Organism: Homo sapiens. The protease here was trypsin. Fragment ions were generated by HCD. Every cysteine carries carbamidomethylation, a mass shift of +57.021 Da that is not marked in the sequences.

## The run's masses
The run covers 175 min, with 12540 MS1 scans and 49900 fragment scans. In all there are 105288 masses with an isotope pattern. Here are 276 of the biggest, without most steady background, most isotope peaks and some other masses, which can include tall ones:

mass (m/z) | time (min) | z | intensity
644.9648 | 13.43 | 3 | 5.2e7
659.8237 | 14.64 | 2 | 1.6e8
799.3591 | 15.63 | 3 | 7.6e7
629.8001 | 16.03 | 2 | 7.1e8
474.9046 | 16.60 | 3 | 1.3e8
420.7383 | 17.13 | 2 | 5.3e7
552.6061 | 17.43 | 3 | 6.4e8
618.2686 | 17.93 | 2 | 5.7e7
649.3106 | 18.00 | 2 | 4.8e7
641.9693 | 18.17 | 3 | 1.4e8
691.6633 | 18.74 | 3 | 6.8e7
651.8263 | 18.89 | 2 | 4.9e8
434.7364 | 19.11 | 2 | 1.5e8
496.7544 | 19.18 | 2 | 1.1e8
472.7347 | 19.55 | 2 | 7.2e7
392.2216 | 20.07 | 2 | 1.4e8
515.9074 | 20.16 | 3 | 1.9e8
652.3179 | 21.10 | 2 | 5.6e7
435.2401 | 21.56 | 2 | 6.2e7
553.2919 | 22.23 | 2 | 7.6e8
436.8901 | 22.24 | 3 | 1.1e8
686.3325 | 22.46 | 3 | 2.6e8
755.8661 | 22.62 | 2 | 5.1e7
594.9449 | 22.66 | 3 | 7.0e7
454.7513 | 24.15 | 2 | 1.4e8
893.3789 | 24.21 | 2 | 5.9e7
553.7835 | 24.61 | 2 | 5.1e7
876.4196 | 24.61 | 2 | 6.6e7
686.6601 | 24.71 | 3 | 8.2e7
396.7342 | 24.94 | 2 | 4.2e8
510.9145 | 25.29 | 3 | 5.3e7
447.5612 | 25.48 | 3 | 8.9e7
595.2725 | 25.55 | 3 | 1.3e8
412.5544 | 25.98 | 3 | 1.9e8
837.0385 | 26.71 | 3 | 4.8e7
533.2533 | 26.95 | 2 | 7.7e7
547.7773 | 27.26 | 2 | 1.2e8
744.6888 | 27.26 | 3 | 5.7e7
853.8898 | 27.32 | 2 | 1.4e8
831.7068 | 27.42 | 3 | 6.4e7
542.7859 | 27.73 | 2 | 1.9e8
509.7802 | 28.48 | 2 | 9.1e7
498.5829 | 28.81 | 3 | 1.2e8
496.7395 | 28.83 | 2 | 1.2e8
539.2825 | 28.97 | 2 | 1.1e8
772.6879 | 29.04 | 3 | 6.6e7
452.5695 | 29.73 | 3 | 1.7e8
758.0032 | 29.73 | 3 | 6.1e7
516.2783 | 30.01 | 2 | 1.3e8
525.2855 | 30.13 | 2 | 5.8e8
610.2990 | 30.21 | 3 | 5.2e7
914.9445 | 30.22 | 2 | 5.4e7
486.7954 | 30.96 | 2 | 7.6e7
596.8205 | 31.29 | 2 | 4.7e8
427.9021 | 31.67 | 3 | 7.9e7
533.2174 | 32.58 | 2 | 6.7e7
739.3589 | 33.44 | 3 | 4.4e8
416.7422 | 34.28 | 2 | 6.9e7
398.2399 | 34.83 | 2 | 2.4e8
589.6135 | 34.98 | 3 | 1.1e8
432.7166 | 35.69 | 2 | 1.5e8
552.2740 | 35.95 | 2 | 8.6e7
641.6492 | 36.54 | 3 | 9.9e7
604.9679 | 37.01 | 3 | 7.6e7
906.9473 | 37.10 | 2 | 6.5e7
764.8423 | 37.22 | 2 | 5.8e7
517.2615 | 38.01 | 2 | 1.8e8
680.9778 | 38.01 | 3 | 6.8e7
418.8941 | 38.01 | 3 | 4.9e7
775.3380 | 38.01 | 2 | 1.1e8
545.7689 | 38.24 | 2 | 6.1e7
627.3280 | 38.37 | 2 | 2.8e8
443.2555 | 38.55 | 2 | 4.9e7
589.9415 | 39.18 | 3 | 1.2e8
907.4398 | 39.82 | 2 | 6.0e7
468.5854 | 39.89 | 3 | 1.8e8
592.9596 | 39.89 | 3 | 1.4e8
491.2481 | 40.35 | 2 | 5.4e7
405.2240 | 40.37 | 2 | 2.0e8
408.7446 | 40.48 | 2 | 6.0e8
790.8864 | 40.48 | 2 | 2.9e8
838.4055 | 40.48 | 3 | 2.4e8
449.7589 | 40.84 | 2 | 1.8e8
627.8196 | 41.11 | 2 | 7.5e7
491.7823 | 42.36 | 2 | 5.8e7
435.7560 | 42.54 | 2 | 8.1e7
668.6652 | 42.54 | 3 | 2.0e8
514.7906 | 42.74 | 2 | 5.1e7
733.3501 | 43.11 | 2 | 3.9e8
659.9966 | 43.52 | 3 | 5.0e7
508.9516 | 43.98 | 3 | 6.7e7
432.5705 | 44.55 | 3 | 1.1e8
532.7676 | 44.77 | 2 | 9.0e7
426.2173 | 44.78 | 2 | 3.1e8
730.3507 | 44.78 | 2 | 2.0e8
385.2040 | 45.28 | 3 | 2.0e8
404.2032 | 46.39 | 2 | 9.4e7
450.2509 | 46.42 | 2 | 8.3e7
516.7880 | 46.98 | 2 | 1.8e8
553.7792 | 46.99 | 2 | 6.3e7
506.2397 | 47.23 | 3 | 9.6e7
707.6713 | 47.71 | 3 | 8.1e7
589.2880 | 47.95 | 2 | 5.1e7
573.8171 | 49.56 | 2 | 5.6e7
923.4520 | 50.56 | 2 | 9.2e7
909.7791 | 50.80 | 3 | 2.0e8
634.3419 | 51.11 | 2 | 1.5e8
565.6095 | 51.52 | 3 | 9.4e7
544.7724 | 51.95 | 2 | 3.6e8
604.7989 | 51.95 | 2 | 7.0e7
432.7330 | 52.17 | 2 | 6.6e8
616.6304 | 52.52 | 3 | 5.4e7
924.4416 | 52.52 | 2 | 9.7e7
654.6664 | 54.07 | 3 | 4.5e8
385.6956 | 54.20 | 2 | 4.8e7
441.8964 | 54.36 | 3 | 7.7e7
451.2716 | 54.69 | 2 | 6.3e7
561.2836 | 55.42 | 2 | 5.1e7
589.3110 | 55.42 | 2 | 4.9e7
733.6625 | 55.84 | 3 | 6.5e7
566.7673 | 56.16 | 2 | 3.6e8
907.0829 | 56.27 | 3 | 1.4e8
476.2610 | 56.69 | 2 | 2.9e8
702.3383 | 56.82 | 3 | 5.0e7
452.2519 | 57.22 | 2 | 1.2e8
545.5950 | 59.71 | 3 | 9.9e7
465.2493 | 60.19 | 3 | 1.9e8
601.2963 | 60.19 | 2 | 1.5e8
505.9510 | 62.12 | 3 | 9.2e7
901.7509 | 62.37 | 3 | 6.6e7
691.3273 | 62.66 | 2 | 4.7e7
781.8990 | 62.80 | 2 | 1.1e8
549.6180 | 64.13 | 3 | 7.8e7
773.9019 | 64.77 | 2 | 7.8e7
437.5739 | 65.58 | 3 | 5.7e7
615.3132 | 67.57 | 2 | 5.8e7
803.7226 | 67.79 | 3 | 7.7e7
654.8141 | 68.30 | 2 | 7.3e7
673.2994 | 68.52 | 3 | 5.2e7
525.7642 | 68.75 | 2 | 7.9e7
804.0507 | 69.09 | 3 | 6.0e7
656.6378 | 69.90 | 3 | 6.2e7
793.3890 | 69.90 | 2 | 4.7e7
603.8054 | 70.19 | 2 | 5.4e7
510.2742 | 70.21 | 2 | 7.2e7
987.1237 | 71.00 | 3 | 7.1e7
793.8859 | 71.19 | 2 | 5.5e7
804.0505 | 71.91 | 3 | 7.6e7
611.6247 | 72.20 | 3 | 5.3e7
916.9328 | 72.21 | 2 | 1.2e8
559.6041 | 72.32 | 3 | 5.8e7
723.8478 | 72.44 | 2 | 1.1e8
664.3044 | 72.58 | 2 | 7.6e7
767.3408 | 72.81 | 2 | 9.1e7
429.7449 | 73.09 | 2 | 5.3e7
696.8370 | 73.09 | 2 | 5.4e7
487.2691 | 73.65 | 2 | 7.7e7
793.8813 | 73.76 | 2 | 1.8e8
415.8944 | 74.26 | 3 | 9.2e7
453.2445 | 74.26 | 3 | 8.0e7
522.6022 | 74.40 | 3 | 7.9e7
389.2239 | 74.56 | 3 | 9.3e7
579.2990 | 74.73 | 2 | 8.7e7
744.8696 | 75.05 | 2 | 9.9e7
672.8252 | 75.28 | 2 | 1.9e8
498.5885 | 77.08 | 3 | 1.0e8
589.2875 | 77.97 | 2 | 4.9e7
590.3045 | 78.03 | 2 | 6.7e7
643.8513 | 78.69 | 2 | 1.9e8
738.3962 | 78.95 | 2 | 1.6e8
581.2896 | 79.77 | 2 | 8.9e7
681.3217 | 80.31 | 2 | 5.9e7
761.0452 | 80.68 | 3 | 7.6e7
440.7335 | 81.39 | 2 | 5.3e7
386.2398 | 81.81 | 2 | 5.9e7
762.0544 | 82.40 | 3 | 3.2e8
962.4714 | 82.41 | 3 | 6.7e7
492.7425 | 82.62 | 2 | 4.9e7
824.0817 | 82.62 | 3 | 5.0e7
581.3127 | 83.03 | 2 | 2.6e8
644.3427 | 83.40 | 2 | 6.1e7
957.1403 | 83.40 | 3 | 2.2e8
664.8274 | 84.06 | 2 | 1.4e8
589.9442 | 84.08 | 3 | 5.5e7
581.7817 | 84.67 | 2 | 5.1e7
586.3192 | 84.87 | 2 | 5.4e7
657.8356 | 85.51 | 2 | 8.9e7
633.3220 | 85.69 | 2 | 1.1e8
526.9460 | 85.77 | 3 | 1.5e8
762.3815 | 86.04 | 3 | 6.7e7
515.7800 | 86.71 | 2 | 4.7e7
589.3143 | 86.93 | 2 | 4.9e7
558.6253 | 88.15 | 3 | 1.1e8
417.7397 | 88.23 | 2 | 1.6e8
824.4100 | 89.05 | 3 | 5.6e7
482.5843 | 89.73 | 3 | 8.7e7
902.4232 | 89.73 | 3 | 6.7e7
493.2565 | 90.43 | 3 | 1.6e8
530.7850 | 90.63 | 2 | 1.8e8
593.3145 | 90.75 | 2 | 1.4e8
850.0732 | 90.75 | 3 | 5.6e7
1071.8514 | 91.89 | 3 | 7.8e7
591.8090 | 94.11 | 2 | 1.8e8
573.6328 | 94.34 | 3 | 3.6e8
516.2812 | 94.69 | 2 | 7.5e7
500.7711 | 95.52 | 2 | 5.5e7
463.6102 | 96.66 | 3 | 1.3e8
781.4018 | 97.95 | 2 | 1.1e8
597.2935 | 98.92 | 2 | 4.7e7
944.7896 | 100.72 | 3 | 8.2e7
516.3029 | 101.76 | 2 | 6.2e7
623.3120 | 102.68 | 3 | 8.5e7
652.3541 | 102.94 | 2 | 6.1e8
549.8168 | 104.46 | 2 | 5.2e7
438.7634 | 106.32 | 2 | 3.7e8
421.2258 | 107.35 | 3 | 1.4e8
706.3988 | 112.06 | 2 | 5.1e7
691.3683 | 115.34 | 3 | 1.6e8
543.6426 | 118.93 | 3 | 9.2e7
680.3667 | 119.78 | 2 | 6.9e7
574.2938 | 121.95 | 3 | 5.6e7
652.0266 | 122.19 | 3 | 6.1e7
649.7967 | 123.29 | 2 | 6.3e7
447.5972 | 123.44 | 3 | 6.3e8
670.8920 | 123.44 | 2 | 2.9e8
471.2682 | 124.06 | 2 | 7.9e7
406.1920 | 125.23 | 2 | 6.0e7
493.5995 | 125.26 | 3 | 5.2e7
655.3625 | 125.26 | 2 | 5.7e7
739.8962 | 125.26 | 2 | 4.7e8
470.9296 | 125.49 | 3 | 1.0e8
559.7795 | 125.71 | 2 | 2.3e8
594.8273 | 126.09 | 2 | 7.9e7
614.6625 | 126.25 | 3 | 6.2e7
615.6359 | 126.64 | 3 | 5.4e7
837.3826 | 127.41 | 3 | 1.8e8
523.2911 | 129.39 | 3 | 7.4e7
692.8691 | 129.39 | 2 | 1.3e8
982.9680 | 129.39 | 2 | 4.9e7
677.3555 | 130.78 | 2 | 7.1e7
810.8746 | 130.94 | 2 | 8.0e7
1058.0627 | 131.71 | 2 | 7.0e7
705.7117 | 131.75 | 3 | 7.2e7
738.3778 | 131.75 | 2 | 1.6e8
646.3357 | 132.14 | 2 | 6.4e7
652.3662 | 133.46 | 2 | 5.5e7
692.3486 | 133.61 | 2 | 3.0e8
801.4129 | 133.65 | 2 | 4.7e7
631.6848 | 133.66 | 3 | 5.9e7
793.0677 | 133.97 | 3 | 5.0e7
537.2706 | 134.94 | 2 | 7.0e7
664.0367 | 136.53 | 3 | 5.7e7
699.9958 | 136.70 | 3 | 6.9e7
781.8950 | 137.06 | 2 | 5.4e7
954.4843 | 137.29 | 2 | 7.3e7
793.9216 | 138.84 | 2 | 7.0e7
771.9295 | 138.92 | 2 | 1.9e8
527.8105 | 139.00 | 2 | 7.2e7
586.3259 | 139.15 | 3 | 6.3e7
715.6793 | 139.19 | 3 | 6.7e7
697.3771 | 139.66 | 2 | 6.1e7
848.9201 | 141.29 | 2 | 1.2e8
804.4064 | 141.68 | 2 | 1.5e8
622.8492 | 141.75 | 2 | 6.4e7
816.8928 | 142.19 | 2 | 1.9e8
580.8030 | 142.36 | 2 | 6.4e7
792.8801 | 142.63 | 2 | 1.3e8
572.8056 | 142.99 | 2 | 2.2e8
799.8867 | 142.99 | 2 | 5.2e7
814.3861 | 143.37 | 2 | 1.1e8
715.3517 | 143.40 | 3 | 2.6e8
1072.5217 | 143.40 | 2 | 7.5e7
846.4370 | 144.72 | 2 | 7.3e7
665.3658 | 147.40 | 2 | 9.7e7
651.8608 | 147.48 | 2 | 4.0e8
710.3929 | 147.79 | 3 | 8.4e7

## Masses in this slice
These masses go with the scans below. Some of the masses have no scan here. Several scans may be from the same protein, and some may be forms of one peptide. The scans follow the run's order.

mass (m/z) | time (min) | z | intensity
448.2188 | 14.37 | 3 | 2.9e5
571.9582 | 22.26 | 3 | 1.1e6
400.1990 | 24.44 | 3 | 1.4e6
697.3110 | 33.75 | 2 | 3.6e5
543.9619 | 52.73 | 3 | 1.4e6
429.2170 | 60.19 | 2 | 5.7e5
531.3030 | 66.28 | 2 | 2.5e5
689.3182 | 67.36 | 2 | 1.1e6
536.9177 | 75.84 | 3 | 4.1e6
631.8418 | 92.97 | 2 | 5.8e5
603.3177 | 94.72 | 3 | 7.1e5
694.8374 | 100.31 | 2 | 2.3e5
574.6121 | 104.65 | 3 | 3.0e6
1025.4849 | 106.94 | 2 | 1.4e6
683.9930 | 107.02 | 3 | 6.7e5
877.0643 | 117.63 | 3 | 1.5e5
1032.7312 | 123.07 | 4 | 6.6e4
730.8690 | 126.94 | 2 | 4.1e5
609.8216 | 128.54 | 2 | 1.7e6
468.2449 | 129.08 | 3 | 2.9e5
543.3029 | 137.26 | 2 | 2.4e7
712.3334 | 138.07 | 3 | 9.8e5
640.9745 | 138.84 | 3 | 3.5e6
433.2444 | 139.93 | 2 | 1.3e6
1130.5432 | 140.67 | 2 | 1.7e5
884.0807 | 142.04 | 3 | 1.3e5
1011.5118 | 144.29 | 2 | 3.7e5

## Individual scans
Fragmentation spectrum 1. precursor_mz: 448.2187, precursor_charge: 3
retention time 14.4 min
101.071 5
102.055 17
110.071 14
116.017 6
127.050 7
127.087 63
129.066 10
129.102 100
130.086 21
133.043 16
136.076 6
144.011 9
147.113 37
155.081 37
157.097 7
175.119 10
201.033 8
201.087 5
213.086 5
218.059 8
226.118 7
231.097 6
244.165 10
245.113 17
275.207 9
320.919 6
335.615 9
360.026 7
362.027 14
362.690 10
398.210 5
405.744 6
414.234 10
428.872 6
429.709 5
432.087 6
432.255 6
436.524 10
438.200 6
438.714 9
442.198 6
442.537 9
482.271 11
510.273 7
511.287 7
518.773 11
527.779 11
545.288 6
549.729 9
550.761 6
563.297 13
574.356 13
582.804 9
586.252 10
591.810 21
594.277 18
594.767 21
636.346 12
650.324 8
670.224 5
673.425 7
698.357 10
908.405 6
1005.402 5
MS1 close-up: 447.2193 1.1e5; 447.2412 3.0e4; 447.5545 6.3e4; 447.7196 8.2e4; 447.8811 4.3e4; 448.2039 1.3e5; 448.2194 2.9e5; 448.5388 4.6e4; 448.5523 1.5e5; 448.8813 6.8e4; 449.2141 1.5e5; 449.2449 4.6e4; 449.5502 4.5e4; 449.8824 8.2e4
Ranking: {"CGAEDHVEAVKK": "99%"}
Fragment matches: y1 (147.11) | y2 (275.21) | y5 (574.36) | y6 (673.43) | y7^2+ (405.74) | y9^2+ (527.78) | y10^2+ (563.30) | y11^2+ (591.81) | b2 (218.06) | b6 (670.22) | b6^2+ (335.62) | y1-18 (129.10) | y1-17 (130.09) | y9-18^2+ (518.77) | y11-18^2+ (582.80) | a1 (133.04) | immonium E (102.06) | immonium H (110.07)

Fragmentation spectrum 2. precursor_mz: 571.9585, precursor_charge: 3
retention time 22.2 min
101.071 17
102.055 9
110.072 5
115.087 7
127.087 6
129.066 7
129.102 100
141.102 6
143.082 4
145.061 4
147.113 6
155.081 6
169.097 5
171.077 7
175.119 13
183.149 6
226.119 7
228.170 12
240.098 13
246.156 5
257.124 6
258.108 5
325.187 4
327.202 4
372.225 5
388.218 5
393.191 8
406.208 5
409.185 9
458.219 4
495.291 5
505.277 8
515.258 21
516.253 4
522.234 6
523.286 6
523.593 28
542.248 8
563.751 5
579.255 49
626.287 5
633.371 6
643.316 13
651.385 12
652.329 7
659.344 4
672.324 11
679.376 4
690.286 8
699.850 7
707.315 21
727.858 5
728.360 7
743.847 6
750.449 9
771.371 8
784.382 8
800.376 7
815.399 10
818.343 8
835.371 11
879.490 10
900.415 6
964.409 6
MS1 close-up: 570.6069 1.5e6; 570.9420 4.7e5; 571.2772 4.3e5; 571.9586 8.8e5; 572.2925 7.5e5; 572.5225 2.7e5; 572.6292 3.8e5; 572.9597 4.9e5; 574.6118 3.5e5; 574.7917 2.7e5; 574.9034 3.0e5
Ranking: {"VKPAGPTVEQQGEM[Oxidation]AR": "99%"}
Fragment matches: y1 (175.12) | y2 (246.16) | y3 (393.19) | y4 (522.23) | y5 (579.26) | y6 (707.32) | y7 (835.37) | y8 (964.41) | y14^2+ (743.85) | b2 (228.17) | b7 (651.39) | b8 (750.45) | b9 (879.49) | y5-64 (515.26) | y6-64 (643.32) | y6-17 (690.29) | y7-64 (771.37) | y7-17 (818.34) | y7-18^2+ (409.19) | y8-64 (900.42) | b7-18 (633.37) | b13-18^2+ (652.33) | internal-PAG (226.12) | internal-PAGPTV (523.29) | immonium Q (101.07) | immonium E (102.06)

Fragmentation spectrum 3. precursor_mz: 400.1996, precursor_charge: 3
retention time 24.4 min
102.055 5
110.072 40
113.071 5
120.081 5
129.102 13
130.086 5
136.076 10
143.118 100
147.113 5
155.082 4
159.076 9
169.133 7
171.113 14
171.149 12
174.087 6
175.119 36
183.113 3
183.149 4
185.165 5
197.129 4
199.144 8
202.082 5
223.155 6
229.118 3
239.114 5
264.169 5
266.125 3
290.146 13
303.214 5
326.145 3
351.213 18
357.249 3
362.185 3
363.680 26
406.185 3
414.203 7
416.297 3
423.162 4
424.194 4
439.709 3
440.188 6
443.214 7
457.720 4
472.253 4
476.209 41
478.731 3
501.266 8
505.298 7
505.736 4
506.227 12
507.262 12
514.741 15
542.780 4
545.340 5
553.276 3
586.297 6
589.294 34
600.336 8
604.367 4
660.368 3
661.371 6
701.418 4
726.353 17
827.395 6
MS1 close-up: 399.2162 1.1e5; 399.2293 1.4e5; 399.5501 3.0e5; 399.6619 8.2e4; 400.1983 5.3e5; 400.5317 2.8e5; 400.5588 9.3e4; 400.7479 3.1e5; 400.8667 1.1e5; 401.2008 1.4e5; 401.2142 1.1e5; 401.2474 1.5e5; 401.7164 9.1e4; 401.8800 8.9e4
Ranking: {"GLNSTHIGEDR": "99%"}
Fragment matches: y1 (175.12) | y2 (290.15) | y4 (476.21) | y5 (589.29) | y6 (726.35) | y6^2+ (363.68) | y7 (827.40) | y7^2+ (414.20) | y8^2+ (457.72) | y9^2+ (514.74) | b2 (171.11) | y9-18^2+ (505.74) | y9-17^2+ (506.23) | a2 (143.12) | internal-NS-28 (174.09) | internal-NS (202.08) | internal-TH (239.11) | internal-STH (326.15) | internal-NSTH (440.19) | immonium E (102.06) | immonium H (110.07)

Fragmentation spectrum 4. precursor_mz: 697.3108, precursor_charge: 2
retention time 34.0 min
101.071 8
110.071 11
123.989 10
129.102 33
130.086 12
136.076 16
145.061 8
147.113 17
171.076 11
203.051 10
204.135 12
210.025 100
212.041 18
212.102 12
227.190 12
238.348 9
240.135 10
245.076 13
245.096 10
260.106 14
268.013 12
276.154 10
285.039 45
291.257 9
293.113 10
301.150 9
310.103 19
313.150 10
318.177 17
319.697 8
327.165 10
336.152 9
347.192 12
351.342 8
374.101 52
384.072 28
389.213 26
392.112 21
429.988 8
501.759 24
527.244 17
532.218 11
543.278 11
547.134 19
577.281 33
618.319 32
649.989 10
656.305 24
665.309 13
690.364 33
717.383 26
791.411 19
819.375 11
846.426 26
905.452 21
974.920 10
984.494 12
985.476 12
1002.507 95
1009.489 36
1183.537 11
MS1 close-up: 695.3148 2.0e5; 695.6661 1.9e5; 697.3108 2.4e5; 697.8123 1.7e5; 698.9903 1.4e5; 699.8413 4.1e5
Ranking: {"EDM[Oxidation]PNTLTEAEK": "99%"}
Fragment matches: y1 (147.11) | y2 (276.15) | y3 (347.19) | y5 (577.28) | y6 (690.36) | y7 (791.41) | y8 (905.45) | y9 (1002.51) | y9^2+ (501.76) | b2 (245.08) | b3 (392.11) | y1-18 (129.10) | y1-17 (130.09) | y9-18 (984.49) | y9-17 (985.48) | b3-18 (374.10) | prec-64^2+ (665.31) | internal-PNT (313.15)

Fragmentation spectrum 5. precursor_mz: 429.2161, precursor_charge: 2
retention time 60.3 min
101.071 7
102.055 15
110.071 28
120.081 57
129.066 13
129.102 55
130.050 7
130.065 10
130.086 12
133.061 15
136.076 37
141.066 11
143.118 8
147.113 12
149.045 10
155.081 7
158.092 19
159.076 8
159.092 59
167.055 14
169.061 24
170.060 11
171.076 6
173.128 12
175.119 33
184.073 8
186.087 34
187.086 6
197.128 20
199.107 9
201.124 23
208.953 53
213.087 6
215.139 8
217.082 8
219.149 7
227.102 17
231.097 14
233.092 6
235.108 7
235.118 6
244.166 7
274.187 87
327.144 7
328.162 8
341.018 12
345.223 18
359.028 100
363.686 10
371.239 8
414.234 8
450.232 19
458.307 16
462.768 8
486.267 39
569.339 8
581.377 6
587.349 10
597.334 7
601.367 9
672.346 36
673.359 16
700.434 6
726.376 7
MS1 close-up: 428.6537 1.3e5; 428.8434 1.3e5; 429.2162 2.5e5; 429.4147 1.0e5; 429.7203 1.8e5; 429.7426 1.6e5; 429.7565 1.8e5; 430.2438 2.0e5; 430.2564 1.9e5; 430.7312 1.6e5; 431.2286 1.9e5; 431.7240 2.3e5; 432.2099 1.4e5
Ranking: {"GQWPDVR": "95%"}
Fragment matches: y1 (175.12) | y2 (274.19) | y4 (486.27) | y5 (672.35) | b2 (186.09) | y5-17^2+ (328.16) | b2-17 (169.06) | a2 (158.09) | immonium Q (101.07) | immonium W (159.09)

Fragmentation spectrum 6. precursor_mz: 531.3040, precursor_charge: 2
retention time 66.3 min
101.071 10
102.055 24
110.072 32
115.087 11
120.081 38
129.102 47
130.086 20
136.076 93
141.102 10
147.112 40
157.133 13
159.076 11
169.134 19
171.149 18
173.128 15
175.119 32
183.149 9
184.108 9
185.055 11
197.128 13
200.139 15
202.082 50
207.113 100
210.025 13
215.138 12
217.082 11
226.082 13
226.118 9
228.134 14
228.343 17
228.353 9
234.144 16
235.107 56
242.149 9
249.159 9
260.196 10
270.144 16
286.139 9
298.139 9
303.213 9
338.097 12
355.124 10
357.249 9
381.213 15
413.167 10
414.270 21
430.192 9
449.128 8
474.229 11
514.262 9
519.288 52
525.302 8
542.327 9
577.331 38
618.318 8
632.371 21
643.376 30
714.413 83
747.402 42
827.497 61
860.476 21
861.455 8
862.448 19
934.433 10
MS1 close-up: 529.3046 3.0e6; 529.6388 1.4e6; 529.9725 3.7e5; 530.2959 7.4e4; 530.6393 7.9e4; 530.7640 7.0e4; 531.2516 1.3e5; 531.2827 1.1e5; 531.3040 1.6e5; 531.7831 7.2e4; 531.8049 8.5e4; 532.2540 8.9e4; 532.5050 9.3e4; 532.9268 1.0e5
Ranking: {"AYIATQGPLK": "99%"}
Fragment matches: y1 (147.11) | y2 (260.20) | y3 (357.25) | y4 (414.27) | y5 (542.33) | y6 (643.38) | y7 (714.41) | y8 (827.50) | b2 (235.11) | y1-18 (129.10) | y1-17 (130.09) | y5-17 (525.30) | a2 (207.11) | immonium Q (101.07) | immonium Y (136.08)

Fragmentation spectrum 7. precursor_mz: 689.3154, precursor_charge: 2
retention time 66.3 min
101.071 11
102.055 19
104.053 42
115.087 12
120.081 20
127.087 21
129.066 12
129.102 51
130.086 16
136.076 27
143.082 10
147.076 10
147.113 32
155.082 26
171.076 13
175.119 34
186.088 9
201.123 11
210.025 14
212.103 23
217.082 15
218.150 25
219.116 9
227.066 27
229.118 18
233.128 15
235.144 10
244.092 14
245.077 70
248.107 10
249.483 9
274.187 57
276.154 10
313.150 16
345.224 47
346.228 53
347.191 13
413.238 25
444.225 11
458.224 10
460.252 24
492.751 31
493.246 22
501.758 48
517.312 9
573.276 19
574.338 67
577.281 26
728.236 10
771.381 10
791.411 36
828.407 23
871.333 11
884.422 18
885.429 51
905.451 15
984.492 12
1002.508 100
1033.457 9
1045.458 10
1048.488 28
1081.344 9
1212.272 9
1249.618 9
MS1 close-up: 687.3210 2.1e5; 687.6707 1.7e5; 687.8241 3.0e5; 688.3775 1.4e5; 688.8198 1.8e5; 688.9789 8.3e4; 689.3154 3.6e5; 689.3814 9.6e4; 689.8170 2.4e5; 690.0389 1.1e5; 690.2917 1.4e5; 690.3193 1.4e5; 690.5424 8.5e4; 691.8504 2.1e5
Compared with scan 4, this peptide measures about 15.99 Da lighter. Recurring here: scan 4's y1, y2, y3, y5, y7, y8, y9 and y9^2+.
Ranking: {"EDMPNTLTEAEK": "99%"}
Fragment matches: y1 (147.11) | y2 (276.15) | y3 (347.19) | y5 (577.28) | y7 (791.41) | y8 (905.45) | y9 (1002.51) | y9^2+ (501.76) | b2 (245.08) | y1-18 (129.10) | y1-17 (130.09) | y4-18 (458.22) | y8-18^2+ (444.23) | y9-18 (984.49) | y9-18^2+ (492.75) | y9-17^2+ (493.25) | b2-18 (227.07) | a1 (102.06) | a2 (217.08) | internal-PNT (313.15) | immonium M (104.05)

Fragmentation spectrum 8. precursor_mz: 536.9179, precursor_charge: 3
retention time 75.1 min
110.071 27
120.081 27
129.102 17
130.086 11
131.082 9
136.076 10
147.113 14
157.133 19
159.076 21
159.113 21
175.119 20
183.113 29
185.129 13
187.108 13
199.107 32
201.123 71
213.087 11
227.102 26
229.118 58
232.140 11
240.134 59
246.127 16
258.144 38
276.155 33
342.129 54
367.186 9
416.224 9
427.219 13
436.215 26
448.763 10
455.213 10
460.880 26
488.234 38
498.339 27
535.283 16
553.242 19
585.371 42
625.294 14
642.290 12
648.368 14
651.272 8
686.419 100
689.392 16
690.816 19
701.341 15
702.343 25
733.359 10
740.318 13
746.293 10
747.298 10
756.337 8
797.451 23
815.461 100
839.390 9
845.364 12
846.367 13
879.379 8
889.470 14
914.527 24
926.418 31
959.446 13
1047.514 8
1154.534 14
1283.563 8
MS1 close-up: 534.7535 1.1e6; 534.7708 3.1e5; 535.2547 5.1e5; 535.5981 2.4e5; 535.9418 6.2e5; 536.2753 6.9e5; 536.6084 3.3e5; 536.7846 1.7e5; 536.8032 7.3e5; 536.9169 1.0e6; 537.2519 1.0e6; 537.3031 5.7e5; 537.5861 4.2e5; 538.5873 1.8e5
Ranking: {"LDPEDISVDHPDEK": "99%"}
Fragment matches: y1 (147.11) | y2 (276.16) | y4 (488.23) | y5 (625.29) | y6 (740.32) | y7 (839.39) | y8 (926.42) | y10 (1154.53) | y11 (1283.56) | y11^2+ (642.29) | y12^2+ (690.82) | y12^3+ (460.88) | b2 (229.12) | b4 (455.21) | y1-18 (129.10) | y1-17 (130.09) | y2-18 (258.14) | a2 (201.12) | a4 (427.22) | internal-DPE (342.13) | immonium H (110.07)

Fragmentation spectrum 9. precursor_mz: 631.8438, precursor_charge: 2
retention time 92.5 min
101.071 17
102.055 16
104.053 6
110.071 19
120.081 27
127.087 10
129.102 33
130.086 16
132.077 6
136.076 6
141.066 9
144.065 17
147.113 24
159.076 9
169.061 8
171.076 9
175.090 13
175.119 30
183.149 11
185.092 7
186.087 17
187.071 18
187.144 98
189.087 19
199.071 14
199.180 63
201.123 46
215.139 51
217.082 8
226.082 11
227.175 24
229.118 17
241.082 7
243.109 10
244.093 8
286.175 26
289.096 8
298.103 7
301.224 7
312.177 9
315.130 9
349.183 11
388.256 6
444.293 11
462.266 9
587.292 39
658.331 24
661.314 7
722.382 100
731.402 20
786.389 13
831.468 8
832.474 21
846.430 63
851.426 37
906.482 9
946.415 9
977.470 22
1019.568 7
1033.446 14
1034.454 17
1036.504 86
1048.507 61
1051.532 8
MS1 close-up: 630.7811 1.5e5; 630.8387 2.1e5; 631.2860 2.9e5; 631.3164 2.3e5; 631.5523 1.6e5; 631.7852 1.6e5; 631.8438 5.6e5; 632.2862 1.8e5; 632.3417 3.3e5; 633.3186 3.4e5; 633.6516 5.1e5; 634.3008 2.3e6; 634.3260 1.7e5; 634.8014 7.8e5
Ranking: {"LLGQEPYLSSR": "90%"}
Fragment matches: y1 (175.12) | y3 (349.18) | y4 (462.27) | y6 (722.38) | y7 (851.43) | y9 (1036.50) | b2 (227.18) | a2 (199.18) | internal-GQE (315.13) | immonium Q (101.07) | immonium E (102.06) | immonium Y (136.08)

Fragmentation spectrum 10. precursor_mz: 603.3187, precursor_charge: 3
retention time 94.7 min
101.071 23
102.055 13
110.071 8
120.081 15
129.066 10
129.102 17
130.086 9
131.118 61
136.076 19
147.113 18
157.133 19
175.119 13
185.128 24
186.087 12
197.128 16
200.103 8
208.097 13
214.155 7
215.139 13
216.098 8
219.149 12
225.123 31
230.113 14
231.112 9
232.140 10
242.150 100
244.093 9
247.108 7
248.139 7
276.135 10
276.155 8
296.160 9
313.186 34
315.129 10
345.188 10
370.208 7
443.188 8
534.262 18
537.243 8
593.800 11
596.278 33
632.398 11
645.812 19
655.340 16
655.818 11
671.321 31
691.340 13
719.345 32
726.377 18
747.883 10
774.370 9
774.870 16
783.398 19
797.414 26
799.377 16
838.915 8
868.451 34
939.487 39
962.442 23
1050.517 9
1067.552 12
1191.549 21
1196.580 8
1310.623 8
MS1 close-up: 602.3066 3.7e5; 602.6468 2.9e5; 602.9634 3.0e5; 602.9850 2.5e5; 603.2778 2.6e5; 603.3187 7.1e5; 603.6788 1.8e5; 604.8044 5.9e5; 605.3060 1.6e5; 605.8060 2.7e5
Ranking: {"LQALANEQAAAAHELEK isolated at M+1": "90%"}
Fragment matches: y1 (147.11) | y2 (276.16) | y5 (655.34) | y6 (726.38) | y7 (797.41) | y10 (1067.55) | y11 (1196.58) | y12 (1310.62) | y12^2+ (655.82) | y13^2+ (691.34) | y14^2+ (747.88) | y15^2+ (783.40) | b2 (242.15) | b3 (313.19) | b8 (868.45) | b9 (939.49) | y1-18 (129.10) | y1-17 (130.09) | y10-17 (1050.52) | y16-17^2+ (838.92) | b2-17 (225.12) | b3-17 (296.16) | a2 (214.16) | internal-AL-28 (157.13) | internal-AL (185.13) | internal-AN (186.09) | internal-QA (200.10) | internal-NE-28 (216.10) | internal-NE (244.09) | internal-ANE (315.13) | internal-ANEQ (443.19) | immonium Q (101.07) | immonium E (102.06) | immonium H (110.07)
Another precursor seems to contribute: GAIQFVTQYQHSSGQR (3+, m/z 602.96): b2 (129.07) | y1 (175.12) | b4 (370.21) | y5 (534.26) | y6 (671.32) | y7 (799.38) | y8 (962.44) | y10 (1191.55)

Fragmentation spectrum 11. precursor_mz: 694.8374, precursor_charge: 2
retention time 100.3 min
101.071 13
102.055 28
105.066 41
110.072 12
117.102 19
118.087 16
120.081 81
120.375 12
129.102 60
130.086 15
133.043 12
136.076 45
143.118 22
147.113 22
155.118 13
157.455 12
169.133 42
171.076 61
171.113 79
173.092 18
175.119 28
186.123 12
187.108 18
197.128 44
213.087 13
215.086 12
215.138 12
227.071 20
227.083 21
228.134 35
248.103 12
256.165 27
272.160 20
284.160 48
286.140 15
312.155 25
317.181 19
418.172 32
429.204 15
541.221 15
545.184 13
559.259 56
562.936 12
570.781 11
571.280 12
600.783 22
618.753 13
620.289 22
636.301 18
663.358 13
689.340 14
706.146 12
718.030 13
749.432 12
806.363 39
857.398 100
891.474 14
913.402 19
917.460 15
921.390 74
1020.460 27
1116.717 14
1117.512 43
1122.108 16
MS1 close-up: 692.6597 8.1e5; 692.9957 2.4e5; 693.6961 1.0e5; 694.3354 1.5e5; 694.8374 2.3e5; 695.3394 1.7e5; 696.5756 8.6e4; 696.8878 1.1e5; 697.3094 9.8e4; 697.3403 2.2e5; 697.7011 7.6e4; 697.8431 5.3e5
Ranking: {"VATPVDWKDGDSV": "99%"}
Fragment matches: y1 (118.09) | y6 (620.29) | y7 (806.36) | y8 (921.39) | y9 (1020.46) | y10 (1117.51) | y10^2+ (559.26) | b2 (171.11) | b3 (272.16) | b12^2+ (636.30) | y2-18 (187.11) | y11-18^2+ (600.78) | a2 (143.12) | internal-PVD (312.16)

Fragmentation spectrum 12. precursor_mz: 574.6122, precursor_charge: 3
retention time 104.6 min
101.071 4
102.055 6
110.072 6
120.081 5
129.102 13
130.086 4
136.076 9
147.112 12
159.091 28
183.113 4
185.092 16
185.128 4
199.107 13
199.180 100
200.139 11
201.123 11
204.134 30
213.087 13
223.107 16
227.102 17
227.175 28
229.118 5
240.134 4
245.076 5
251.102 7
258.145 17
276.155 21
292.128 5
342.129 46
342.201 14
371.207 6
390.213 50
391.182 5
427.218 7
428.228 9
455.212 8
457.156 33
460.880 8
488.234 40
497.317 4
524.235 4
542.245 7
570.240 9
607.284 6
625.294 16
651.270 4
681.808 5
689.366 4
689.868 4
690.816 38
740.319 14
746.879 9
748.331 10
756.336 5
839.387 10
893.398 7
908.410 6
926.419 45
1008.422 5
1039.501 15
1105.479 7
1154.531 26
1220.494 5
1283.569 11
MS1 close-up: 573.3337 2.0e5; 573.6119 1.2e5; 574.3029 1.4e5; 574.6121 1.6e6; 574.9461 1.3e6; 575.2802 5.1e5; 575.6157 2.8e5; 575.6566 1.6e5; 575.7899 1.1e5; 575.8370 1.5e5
Against scan 8, this peptide measures about 113.08 Da heavier. Recurring here: scan 8's y5, y6, y7, y8, y10, y11, y12^2+ and y12^3+. Moved by the same mass: scan 8's b2 to 342.20 (b3 here).
Ranking: {"LLDPEDISVDHPDEK": "99%"}
Fragment matches: y1 (147.11) | y2 (276.16) | y3 (391.18) | y4 (488.23) | y5 (625.29) | y6 (740.32) | y7 (839.39) | y8 (926.42) | y9 (1039.50) | y10 (1154.53) | y11 (1283.57) | y12^2+ (690.82) | y12^3+ (460.88) | y13^2+ (748.33) | b2 (227.18) | b3 (342.20) | y1-18 (129.10) | y1-17 (130.09) | y2-18 (258.15) | y5-18 (607.28) | y8-18 (908.41) | y12-18^2+ (681.81) | a2 (199.18) | internal-IS-18 (183.11) | internal-DP-28 (185.09) | internal-PE-28 (199.11) | internal-IS (201.12) | internal-DP (213.09) | internal-PE (227.10) | internal-LD (229.12) | internal-ED (245.08) | internal-DPE (342.13) | internal-LDPE (455.21) | internal-DPED (457.16) | internal-PEDIS (542.25) | immonium E (102.06) | immonium H (110.07)

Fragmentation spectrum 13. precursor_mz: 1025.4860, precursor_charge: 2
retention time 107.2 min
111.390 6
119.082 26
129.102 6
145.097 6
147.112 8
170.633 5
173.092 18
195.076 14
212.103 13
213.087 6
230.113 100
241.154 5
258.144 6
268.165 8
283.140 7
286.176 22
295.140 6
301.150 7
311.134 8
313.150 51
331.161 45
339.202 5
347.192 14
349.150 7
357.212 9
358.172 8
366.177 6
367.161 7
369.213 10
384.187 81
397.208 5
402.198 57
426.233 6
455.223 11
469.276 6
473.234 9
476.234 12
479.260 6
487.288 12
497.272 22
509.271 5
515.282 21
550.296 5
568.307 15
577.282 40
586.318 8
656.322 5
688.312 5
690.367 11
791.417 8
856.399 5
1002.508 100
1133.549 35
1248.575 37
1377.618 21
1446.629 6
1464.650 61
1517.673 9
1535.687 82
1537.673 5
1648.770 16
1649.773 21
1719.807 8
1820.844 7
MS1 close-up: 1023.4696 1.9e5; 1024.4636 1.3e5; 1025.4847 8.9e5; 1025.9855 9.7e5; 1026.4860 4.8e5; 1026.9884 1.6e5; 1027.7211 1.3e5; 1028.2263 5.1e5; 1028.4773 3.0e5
Against scan 7, the neutral mass is about 672.34 Da heavier. Shared peaks include scan 7's y1, y3, y5, y7 and y9.
Ranking: {"TQTAIASEDMPNTLTEAEK": "99%"}
Fragment matches: y1 (147.11) | y3 (347.19) | y4 (476.23) | y5 (577.28) | y6 (690.37) | y7 (791.42) | y9 (1002.51) | y10 (1133.55) | y11 (1248.58) | y12 (1377.62) | y13 (1464.65) | y14 (1535.69) | y15 (1648.77) | y16 (1719.81) | y17 (1820.84) | b2 (230.11) | b3 (331.16) | b4 (402.20) | b5 (515.28) | b6 (586.32) | y1-18 (129.10) | y2-18 (258.14) | y13-18 (1446.63) | y14-18 (1517.67) | b2-18 (212.10) | b2-17 (213.09) | b3-18 (313.15) | b4-18 (384.19) | b5-18 (497.27) | b6-18 (568.31) | b7-17 (656.32) | a5 (487.29) | internal-TA-28 (145.10) | internal-TA (173.09) | internal-TAI-18 (268.17) | internal-QTA-18 (283.14) | internal-TAI (286.18) | internal-QTA (301.15) | internal-TAIA (357.21) | internal-PNTL (426.23) | y15 isotope (1649.77)

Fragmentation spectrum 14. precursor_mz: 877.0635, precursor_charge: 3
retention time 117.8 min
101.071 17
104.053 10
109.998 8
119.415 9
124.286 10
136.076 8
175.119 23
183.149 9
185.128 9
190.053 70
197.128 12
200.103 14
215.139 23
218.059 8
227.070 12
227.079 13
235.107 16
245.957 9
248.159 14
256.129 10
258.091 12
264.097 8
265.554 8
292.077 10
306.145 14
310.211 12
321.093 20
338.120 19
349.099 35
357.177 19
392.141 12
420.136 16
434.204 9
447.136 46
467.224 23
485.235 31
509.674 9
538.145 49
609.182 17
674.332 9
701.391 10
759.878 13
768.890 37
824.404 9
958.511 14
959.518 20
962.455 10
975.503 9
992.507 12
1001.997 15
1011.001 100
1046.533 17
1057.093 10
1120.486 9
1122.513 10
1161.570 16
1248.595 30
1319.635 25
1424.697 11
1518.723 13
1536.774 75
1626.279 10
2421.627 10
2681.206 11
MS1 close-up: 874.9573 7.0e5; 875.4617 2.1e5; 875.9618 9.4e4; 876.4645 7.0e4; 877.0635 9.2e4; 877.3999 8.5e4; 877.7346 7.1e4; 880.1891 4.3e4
Ranking: {"[Acetyl]-M[Oxidation]MCGAPSATQPATAETQHIADQVR": "85%", "another sequence or form": "15%"}
Fragment matches: y1 (175.12) | y6 (701.39) | y14 (1536.77) | y14^2+ (768.89) | y19^2+ (1011.00) | b1 (190.05) | b2 (321.09) | b4 (538.15) | b5 (609.18) | y14-18^2+ (759.88) | y15-17^2+ (824.40) | y19-18^2+ (1002.00) | internal-APS (256.13) | internal-MCG (349.10) | internal-PSAT (357.18) | internal-MCGA (420.14) | internal-PSATQ (485.24) | immonium Q (101.07) | immonium M (104.05)

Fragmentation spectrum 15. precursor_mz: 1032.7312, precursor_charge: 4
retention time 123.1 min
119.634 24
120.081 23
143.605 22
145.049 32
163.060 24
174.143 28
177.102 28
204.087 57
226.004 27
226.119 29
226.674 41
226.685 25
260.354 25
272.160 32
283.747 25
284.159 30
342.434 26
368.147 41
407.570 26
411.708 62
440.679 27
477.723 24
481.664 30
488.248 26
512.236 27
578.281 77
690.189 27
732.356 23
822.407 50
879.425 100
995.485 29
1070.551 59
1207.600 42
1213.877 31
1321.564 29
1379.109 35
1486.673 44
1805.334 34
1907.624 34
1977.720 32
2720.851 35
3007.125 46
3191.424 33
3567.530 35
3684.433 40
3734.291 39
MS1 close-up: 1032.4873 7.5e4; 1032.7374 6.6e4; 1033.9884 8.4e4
Ranking: no reliable match

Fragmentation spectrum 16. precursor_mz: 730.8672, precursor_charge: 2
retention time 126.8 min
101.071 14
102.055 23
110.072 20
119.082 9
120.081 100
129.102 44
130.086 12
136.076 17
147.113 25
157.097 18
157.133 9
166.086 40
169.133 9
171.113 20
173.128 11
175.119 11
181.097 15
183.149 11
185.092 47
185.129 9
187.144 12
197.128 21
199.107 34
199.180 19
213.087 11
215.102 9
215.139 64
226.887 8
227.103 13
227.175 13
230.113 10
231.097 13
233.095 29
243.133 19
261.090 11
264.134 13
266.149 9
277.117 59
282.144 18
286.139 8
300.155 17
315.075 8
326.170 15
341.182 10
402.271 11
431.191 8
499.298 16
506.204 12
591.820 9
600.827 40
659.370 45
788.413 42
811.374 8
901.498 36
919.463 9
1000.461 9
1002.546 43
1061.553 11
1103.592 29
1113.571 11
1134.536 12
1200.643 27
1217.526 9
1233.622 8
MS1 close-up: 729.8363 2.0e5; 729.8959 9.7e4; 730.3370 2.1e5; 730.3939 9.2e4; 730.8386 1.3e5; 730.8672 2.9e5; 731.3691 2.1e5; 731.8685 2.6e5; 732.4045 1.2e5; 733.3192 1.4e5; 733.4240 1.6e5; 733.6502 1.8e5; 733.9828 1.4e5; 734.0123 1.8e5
Ranking: {"EMPTTLEGAEAAIK": "99%"}
Fragment matches: y1 (147.11) | y4 (402.27) | y7 (659.37) | y8 (788.41) | y9 (901.50) | y10 (1002.55) | y11 (1103.59) | y12 (1200.64) | y12^2+ (600.83) | b2 (261.09) | y1-18 (129.10) | y1-17 (130.09) | y12-18^2+ (591.82) | a1 (102.06) | a2 (233.10) | internal-PTT-18 (282.14) | internal-PTT (300.16)

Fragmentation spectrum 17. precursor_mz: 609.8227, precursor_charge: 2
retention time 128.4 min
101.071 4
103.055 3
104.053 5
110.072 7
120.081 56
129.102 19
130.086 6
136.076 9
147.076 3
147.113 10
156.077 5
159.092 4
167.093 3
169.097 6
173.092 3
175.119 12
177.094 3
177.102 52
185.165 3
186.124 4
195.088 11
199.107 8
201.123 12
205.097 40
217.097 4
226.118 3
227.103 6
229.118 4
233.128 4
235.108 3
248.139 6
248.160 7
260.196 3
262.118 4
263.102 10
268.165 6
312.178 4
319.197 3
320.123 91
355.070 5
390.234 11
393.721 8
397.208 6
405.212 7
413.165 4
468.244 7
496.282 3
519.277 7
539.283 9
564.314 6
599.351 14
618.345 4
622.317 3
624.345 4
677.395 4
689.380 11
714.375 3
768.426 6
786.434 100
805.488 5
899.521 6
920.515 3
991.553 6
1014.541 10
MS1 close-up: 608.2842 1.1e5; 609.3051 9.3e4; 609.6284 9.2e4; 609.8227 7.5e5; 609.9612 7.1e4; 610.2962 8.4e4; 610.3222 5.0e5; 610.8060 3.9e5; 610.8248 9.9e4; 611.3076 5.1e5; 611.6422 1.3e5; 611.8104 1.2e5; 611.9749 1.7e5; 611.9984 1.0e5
Ranking: {"GFDLPAVEAATK": "99%"}
Fragment matches: y1 (147.11) | y2 (248.16) | y3 (319.20) | y4 (390.23) | y5 (519.28) | y6 (618.35) | y7 (689.38) | y8 (786.43) | y8^2+ (393.72) | y9 (899.52) | y10 (1014.54) | b2 (205.10) | b3 (320.12) | y1-18 (129.10) | y1-17 (130.09) | y8-18 (768.43) | a2 (177.10) | internal-PA (169.10) | internal-AT (173.09) | internal-DL-28 (201.12) | internal-DL (229.12) | internal-FD-28 (235.11) | internal-FD (263.10) | internal-PAV (268.17) | internal-DLPA (397.21) | internal-PAVEA (468.24) | internal-PAVEAA (539.28) | immonium F (120.08)

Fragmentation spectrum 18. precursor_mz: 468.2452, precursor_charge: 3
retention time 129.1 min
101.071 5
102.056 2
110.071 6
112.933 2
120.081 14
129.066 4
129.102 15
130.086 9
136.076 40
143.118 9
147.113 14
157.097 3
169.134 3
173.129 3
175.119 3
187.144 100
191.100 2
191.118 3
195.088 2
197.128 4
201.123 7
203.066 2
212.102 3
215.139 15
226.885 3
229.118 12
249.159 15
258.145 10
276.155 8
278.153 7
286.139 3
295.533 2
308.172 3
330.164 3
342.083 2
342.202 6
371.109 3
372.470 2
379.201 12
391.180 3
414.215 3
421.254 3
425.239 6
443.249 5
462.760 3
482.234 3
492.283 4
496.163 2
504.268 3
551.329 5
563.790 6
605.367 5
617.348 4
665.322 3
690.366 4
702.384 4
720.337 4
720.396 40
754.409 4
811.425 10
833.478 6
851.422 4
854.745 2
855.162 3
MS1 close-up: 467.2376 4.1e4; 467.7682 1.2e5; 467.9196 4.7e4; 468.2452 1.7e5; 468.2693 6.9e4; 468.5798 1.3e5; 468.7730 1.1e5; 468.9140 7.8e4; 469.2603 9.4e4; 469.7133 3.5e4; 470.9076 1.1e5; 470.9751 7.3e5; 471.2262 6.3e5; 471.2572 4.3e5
Ranking: {"LYSDIGHLLDEK": "99%"}
Fragment matches: y1 (147.11) | y2 (276.16) | y3 (391.18) | y4 (504.27) | y5 (617.35) | y6 (754.41) | y7 (811.43) | y8^2+ (462.76) | y10^2+ (563.79) | y1-18 (129.10) | y1-17 (130.09) | y2-18 (258.15) | a2 (249.16) | internal-DIG (286.14) | internal-IGH (308.17) | internal-LLD (342.20) | internal-IGHL (421.25) | immonium E (102.06) | immonium H (110.07) | immonium Y (136.08)

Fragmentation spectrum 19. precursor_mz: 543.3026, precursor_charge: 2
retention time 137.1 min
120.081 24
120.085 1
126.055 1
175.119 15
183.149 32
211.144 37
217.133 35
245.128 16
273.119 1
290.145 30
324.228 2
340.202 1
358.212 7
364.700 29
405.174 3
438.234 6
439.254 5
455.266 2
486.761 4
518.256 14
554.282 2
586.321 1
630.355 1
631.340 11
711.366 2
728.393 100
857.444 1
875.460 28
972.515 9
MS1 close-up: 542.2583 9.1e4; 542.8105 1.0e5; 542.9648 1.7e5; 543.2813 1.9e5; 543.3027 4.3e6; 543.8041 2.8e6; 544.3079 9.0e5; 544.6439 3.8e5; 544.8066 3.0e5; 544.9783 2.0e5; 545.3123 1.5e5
Ranking: {"LPFPIIDDR": "99%"}
Fragment matches: y1 (175.12) | y2 (290.15) | y3 (405.17) | y4 (518.26) | y5 (631.34) | y6 (728.39) | y6^2+ (364.70) | y7 (875.46) | y7^2+ (438.23) | y8 (972.52) | y8^2+ (486.76) | b2 (211.14) | b3 (358.21) | b4 (455.27) | y2-17 (273.12) | y6-17 (711.37) | y7-18 (857.44) | b3-18 (340.20) | a2 (183.15) | internal-PF-28 (217.13) | internal-PF (245.13) | internal-PII (324.23) | internal-PIID (439.25) | internal-PIIDD (554.28) | immonium F (120.08)

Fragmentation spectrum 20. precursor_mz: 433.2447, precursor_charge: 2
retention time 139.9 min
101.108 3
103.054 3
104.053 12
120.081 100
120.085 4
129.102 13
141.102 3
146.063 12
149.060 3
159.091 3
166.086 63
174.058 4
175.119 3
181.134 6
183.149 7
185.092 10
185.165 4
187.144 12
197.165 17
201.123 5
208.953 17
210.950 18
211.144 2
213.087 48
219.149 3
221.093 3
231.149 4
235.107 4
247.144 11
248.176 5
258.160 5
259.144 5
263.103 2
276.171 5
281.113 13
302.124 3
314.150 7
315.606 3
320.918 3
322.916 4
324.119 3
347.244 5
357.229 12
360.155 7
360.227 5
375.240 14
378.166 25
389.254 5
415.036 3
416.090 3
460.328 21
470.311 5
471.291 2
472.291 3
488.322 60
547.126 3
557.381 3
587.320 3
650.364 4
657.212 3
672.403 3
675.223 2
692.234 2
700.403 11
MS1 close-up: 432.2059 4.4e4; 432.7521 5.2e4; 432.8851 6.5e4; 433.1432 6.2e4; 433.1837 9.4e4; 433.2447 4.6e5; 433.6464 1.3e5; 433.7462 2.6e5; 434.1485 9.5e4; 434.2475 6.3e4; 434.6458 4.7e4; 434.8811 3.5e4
Ranking: unidentified

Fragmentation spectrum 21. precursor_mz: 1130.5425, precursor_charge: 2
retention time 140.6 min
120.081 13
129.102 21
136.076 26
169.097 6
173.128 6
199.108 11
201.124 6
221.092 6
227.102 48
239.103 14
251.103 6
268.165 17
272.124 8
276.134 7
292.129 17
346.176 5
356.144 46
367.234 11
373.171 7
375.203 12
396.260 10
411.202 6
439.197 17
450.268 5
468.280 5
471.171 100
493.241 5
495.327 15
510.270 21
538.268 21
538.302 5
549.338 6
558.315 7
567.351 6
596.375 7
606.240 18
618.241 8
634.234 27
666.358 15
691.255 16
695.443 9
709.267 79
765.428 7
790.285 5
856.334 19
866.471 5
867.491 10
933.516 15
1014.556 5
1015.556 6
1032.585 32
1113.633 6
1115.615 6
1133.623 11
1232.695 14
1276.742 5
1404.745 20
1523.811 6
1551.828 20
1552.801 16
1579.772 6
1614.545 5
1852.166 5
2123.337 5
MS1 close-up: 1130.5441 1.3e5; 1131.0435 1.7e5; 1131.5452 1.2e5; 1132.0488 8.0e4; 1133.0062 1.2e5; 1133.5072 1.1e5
Ranking: {"YGAFVKPAVVTVGDFPEEDYG": "99%"}
Fragment matches: y2 (239.10) | y6 (709.27) | y7 (856.33) | b2 (221.09) | b3 (292.13) | b4 (439.20) | b5 (538.27) | b6 (666.36) | b9 (933.52) | b10 (1032.59) | b11 (1133.62) | b12 (1232.70) | b14 (1404.75) | b15 (1551.83) | y6-18 (691.26) | b10-17 (1015.56) | b11-18 (1115.62) | b11-18^2+ (558.32) | a4 (411.20) | a5 (510.27) | internal-PA (169.10) | internal-VT-28 (173.13) | internal-PE-28 (199.11) | internal-VT (201.12) | internal-PE (227.10) | internal-PAV (268.17) | internal-VGD (272.12) | internal-GAF (276.13) | internal-PEE (356.14) | internal-PAVV (367.23) | internal-TVGD (373.17) | internal-GAFV (375.20) | internal-VKPA (396.26) | internal-PAVVT (468.28) | internal-PEED (471.17) | internal-PAVVTV (567.35) | internal-PEEDY (634.23) | immonium F (120.08) | immonium Y (136.08)

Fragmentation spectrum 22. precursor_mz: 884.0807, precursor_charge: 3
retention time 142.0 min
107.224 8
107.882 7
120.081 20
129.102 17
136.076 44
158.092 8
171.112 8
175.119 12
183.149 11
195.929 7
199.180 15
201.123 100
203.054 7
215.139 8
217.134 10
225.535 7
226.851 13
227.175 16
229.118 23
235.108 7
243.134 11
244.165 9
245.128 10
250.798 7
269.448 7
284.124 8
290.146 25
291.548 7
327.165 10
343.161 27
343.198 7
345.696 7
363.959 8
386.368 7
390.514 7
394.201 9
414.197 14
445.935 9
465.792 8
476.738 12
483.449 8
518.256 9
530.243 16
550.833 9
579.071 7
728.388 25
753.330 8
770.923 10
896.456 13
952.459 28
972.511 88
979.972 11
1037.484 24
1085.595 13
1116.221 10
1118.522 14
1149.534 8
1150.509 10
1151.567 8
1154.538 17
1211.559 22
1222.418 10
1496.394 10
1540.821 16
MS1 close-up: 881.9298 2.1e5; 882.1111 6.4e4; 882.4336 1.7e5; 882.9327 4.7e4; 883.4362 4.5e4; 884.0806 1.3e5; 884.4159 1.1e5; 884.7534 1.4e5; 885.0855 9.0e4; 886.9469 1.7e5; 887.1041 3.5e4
Relative to scan 19, this peptide measures about 1564.63 Da heavier. Shared peaks include that scan's y1, y2, y4, y6 and y8.
Ranking: {"DINAYN[Deamidated]CEEPTEKLPFPIIDDR": "98%"}
Fragment matches: y1 (175.12) | y2 (290.15) | y4 (518.26) | y6 (728.39) | y8 (972.51) | y9 (1085.60) | y13 (1540.82) | y13^2+ (770.92) | y16^2+ (979.97) | y17^2+ (1037.48) | y19^2+ (1154.54) | y20^2+ (1211.56) | b2 (229.12) | b3 (343.16) | b4 (414.20) | y1-17 (158.09) | a2 (201.12) | internal-II-28 (199.18) | internal-PF-28 (217.13) | internal-II (227.18) | internal-AY (235.11) | internal-PF (245.13) | immonium F (120.08) | immonium Y (136.08)

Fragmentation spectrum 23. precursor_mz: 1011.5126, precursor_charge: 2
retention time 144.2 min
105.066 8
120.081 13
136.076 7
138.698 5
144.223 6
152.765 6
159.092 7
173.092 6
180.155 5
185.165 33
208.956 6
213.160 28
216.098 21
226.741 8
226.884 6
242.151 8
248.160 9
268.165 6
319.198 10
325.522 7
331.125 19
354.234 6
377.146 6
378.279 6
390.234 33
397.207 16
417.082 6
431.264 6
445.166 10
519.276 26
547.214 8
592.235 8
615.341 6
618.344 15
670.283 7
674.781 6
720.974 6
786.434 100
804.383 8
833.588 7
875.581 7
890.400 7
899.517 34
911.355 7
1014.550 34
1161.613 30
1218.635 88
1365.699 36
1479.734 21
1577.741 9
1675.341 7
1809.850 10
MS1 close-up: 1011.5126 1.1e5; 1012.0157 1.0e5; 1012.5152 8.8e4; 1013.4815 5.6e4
Relative to scan 17, this peptide measures about 803.38 Da heavier. The peaks in common include that scan's y2, y3, y4, y5, y6, y8, y9 and y10.
Ranking: {"LVSQDNFGFDLPAVEAATK": "99%"}
Fragment matches: y2 (248.16) | y3 (319.20) | y4 (390.23) | y5 (519.28) | y6 (618.34) | y8 (786.43) | y9 (899.52) | y10 (1014.55) | y11 (1161.61) | y12 (1218.64) | y13 (1365.70) | y14 (1479.73) | y17 (1809.85) | b2 (213.16) | b7 (804.38) | y15-17 (1577.74) | a2 (185.17) | internal-AT (173.09) | internal-SQ (216.10) | internal-PAV (268.17) | internal-SQD (331.13) | internal-DNF (377.15) | internal-DLPA (397.21) | internal-SQDN (445.17) | immonium F (120.08)

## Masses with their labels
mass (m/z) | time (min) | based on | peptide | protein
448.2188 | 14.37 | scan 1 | CGAEDHVEAVKK | AARSD1
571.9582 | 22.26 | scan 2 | VKPAGPTVEQQGEM[Oxidation]AR | ALDH18A1
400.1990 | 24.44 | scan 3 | GLNSTHIGEDR | LETMD1
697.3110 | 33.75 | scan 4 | EDM[Oxidation]PNTLTEAEK | SPTBN1
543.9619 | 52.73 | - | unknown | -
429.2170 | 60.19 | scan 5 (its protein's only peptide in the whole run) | GQWPDVR | JCAD (rests on one peptide)
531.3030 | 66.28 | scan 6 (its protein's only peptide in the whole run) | AYIATQGPLK | PTPRG (rests on one peptide)
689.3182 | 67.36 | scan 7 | EDMPNTLTEAEK | SPTBN1
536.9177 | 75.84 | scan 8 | LDPEDISVDHPDEK | SPTBN1
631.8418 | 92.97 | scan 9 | LLGQEPYLSSR | SPTBN1
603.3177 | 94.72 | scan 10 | LQALANEQAAAAHELEK isolated at M+1 | -
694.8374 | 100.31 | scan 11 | VATPVDWKDGDSV | PRDX6
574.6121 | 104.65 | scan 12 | LLDPEDISVDHPDEK | SPTBN1
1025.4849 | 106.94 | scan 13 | TQTAIASEDMPNTLTEAEK | SPTBN1
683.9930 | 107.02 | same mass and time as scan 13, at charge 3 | TQTAIASEDMPNTLTEAEK | SPTBN1
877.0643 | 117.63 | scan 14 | [Acetyl]-M[Oxidation]MCGAPSATQPATAETQHIADQVR | CSTB
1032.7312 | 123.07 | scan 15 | unknown | -
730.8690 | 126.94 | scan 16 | EMPTTLEGAEAAIK | SPTBN1
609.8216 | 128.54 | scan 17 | GFDLPAVEAATK | SPTBN1
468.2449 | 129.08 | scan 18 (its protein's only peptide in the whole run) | LYSDIGHLLDEK | SESN3 (rests on one peptide)
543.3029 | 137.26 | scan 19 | LPFPIIDDR | PRDX6
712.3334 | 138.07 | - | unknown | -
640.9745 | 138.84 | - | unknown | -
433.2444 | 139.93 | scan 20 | unknown | -
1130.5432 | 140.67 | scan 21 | YGAFVKPAVVTVGDFPEEDYG | TBCB
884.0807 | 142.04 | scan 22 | DINAYN[Deamidated]CEEPTEKLPFPIIDDR | PRDX6
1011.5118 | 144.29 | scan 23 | LVSQDNFGFDLPAVEAATK | SPTBN1

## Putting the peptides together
- Scans 4, 7, 8, 9, 12, 13, 16, 17 and 23: 8 peptides of Spectrin beta chain, non-erythrocytic 1 (SPTBN1, Q01082). These scans cover residues 250-264, 444-462, 1081-1099, 1196-1209 and 2033-2043 of its 2364 residues.
- Scans 11, 19 and 22: 3 peptides of Peroxiredoxin-6 (PRDX6, P30041). These scans cover residues 85-106 and 175-187 of its 224 residues.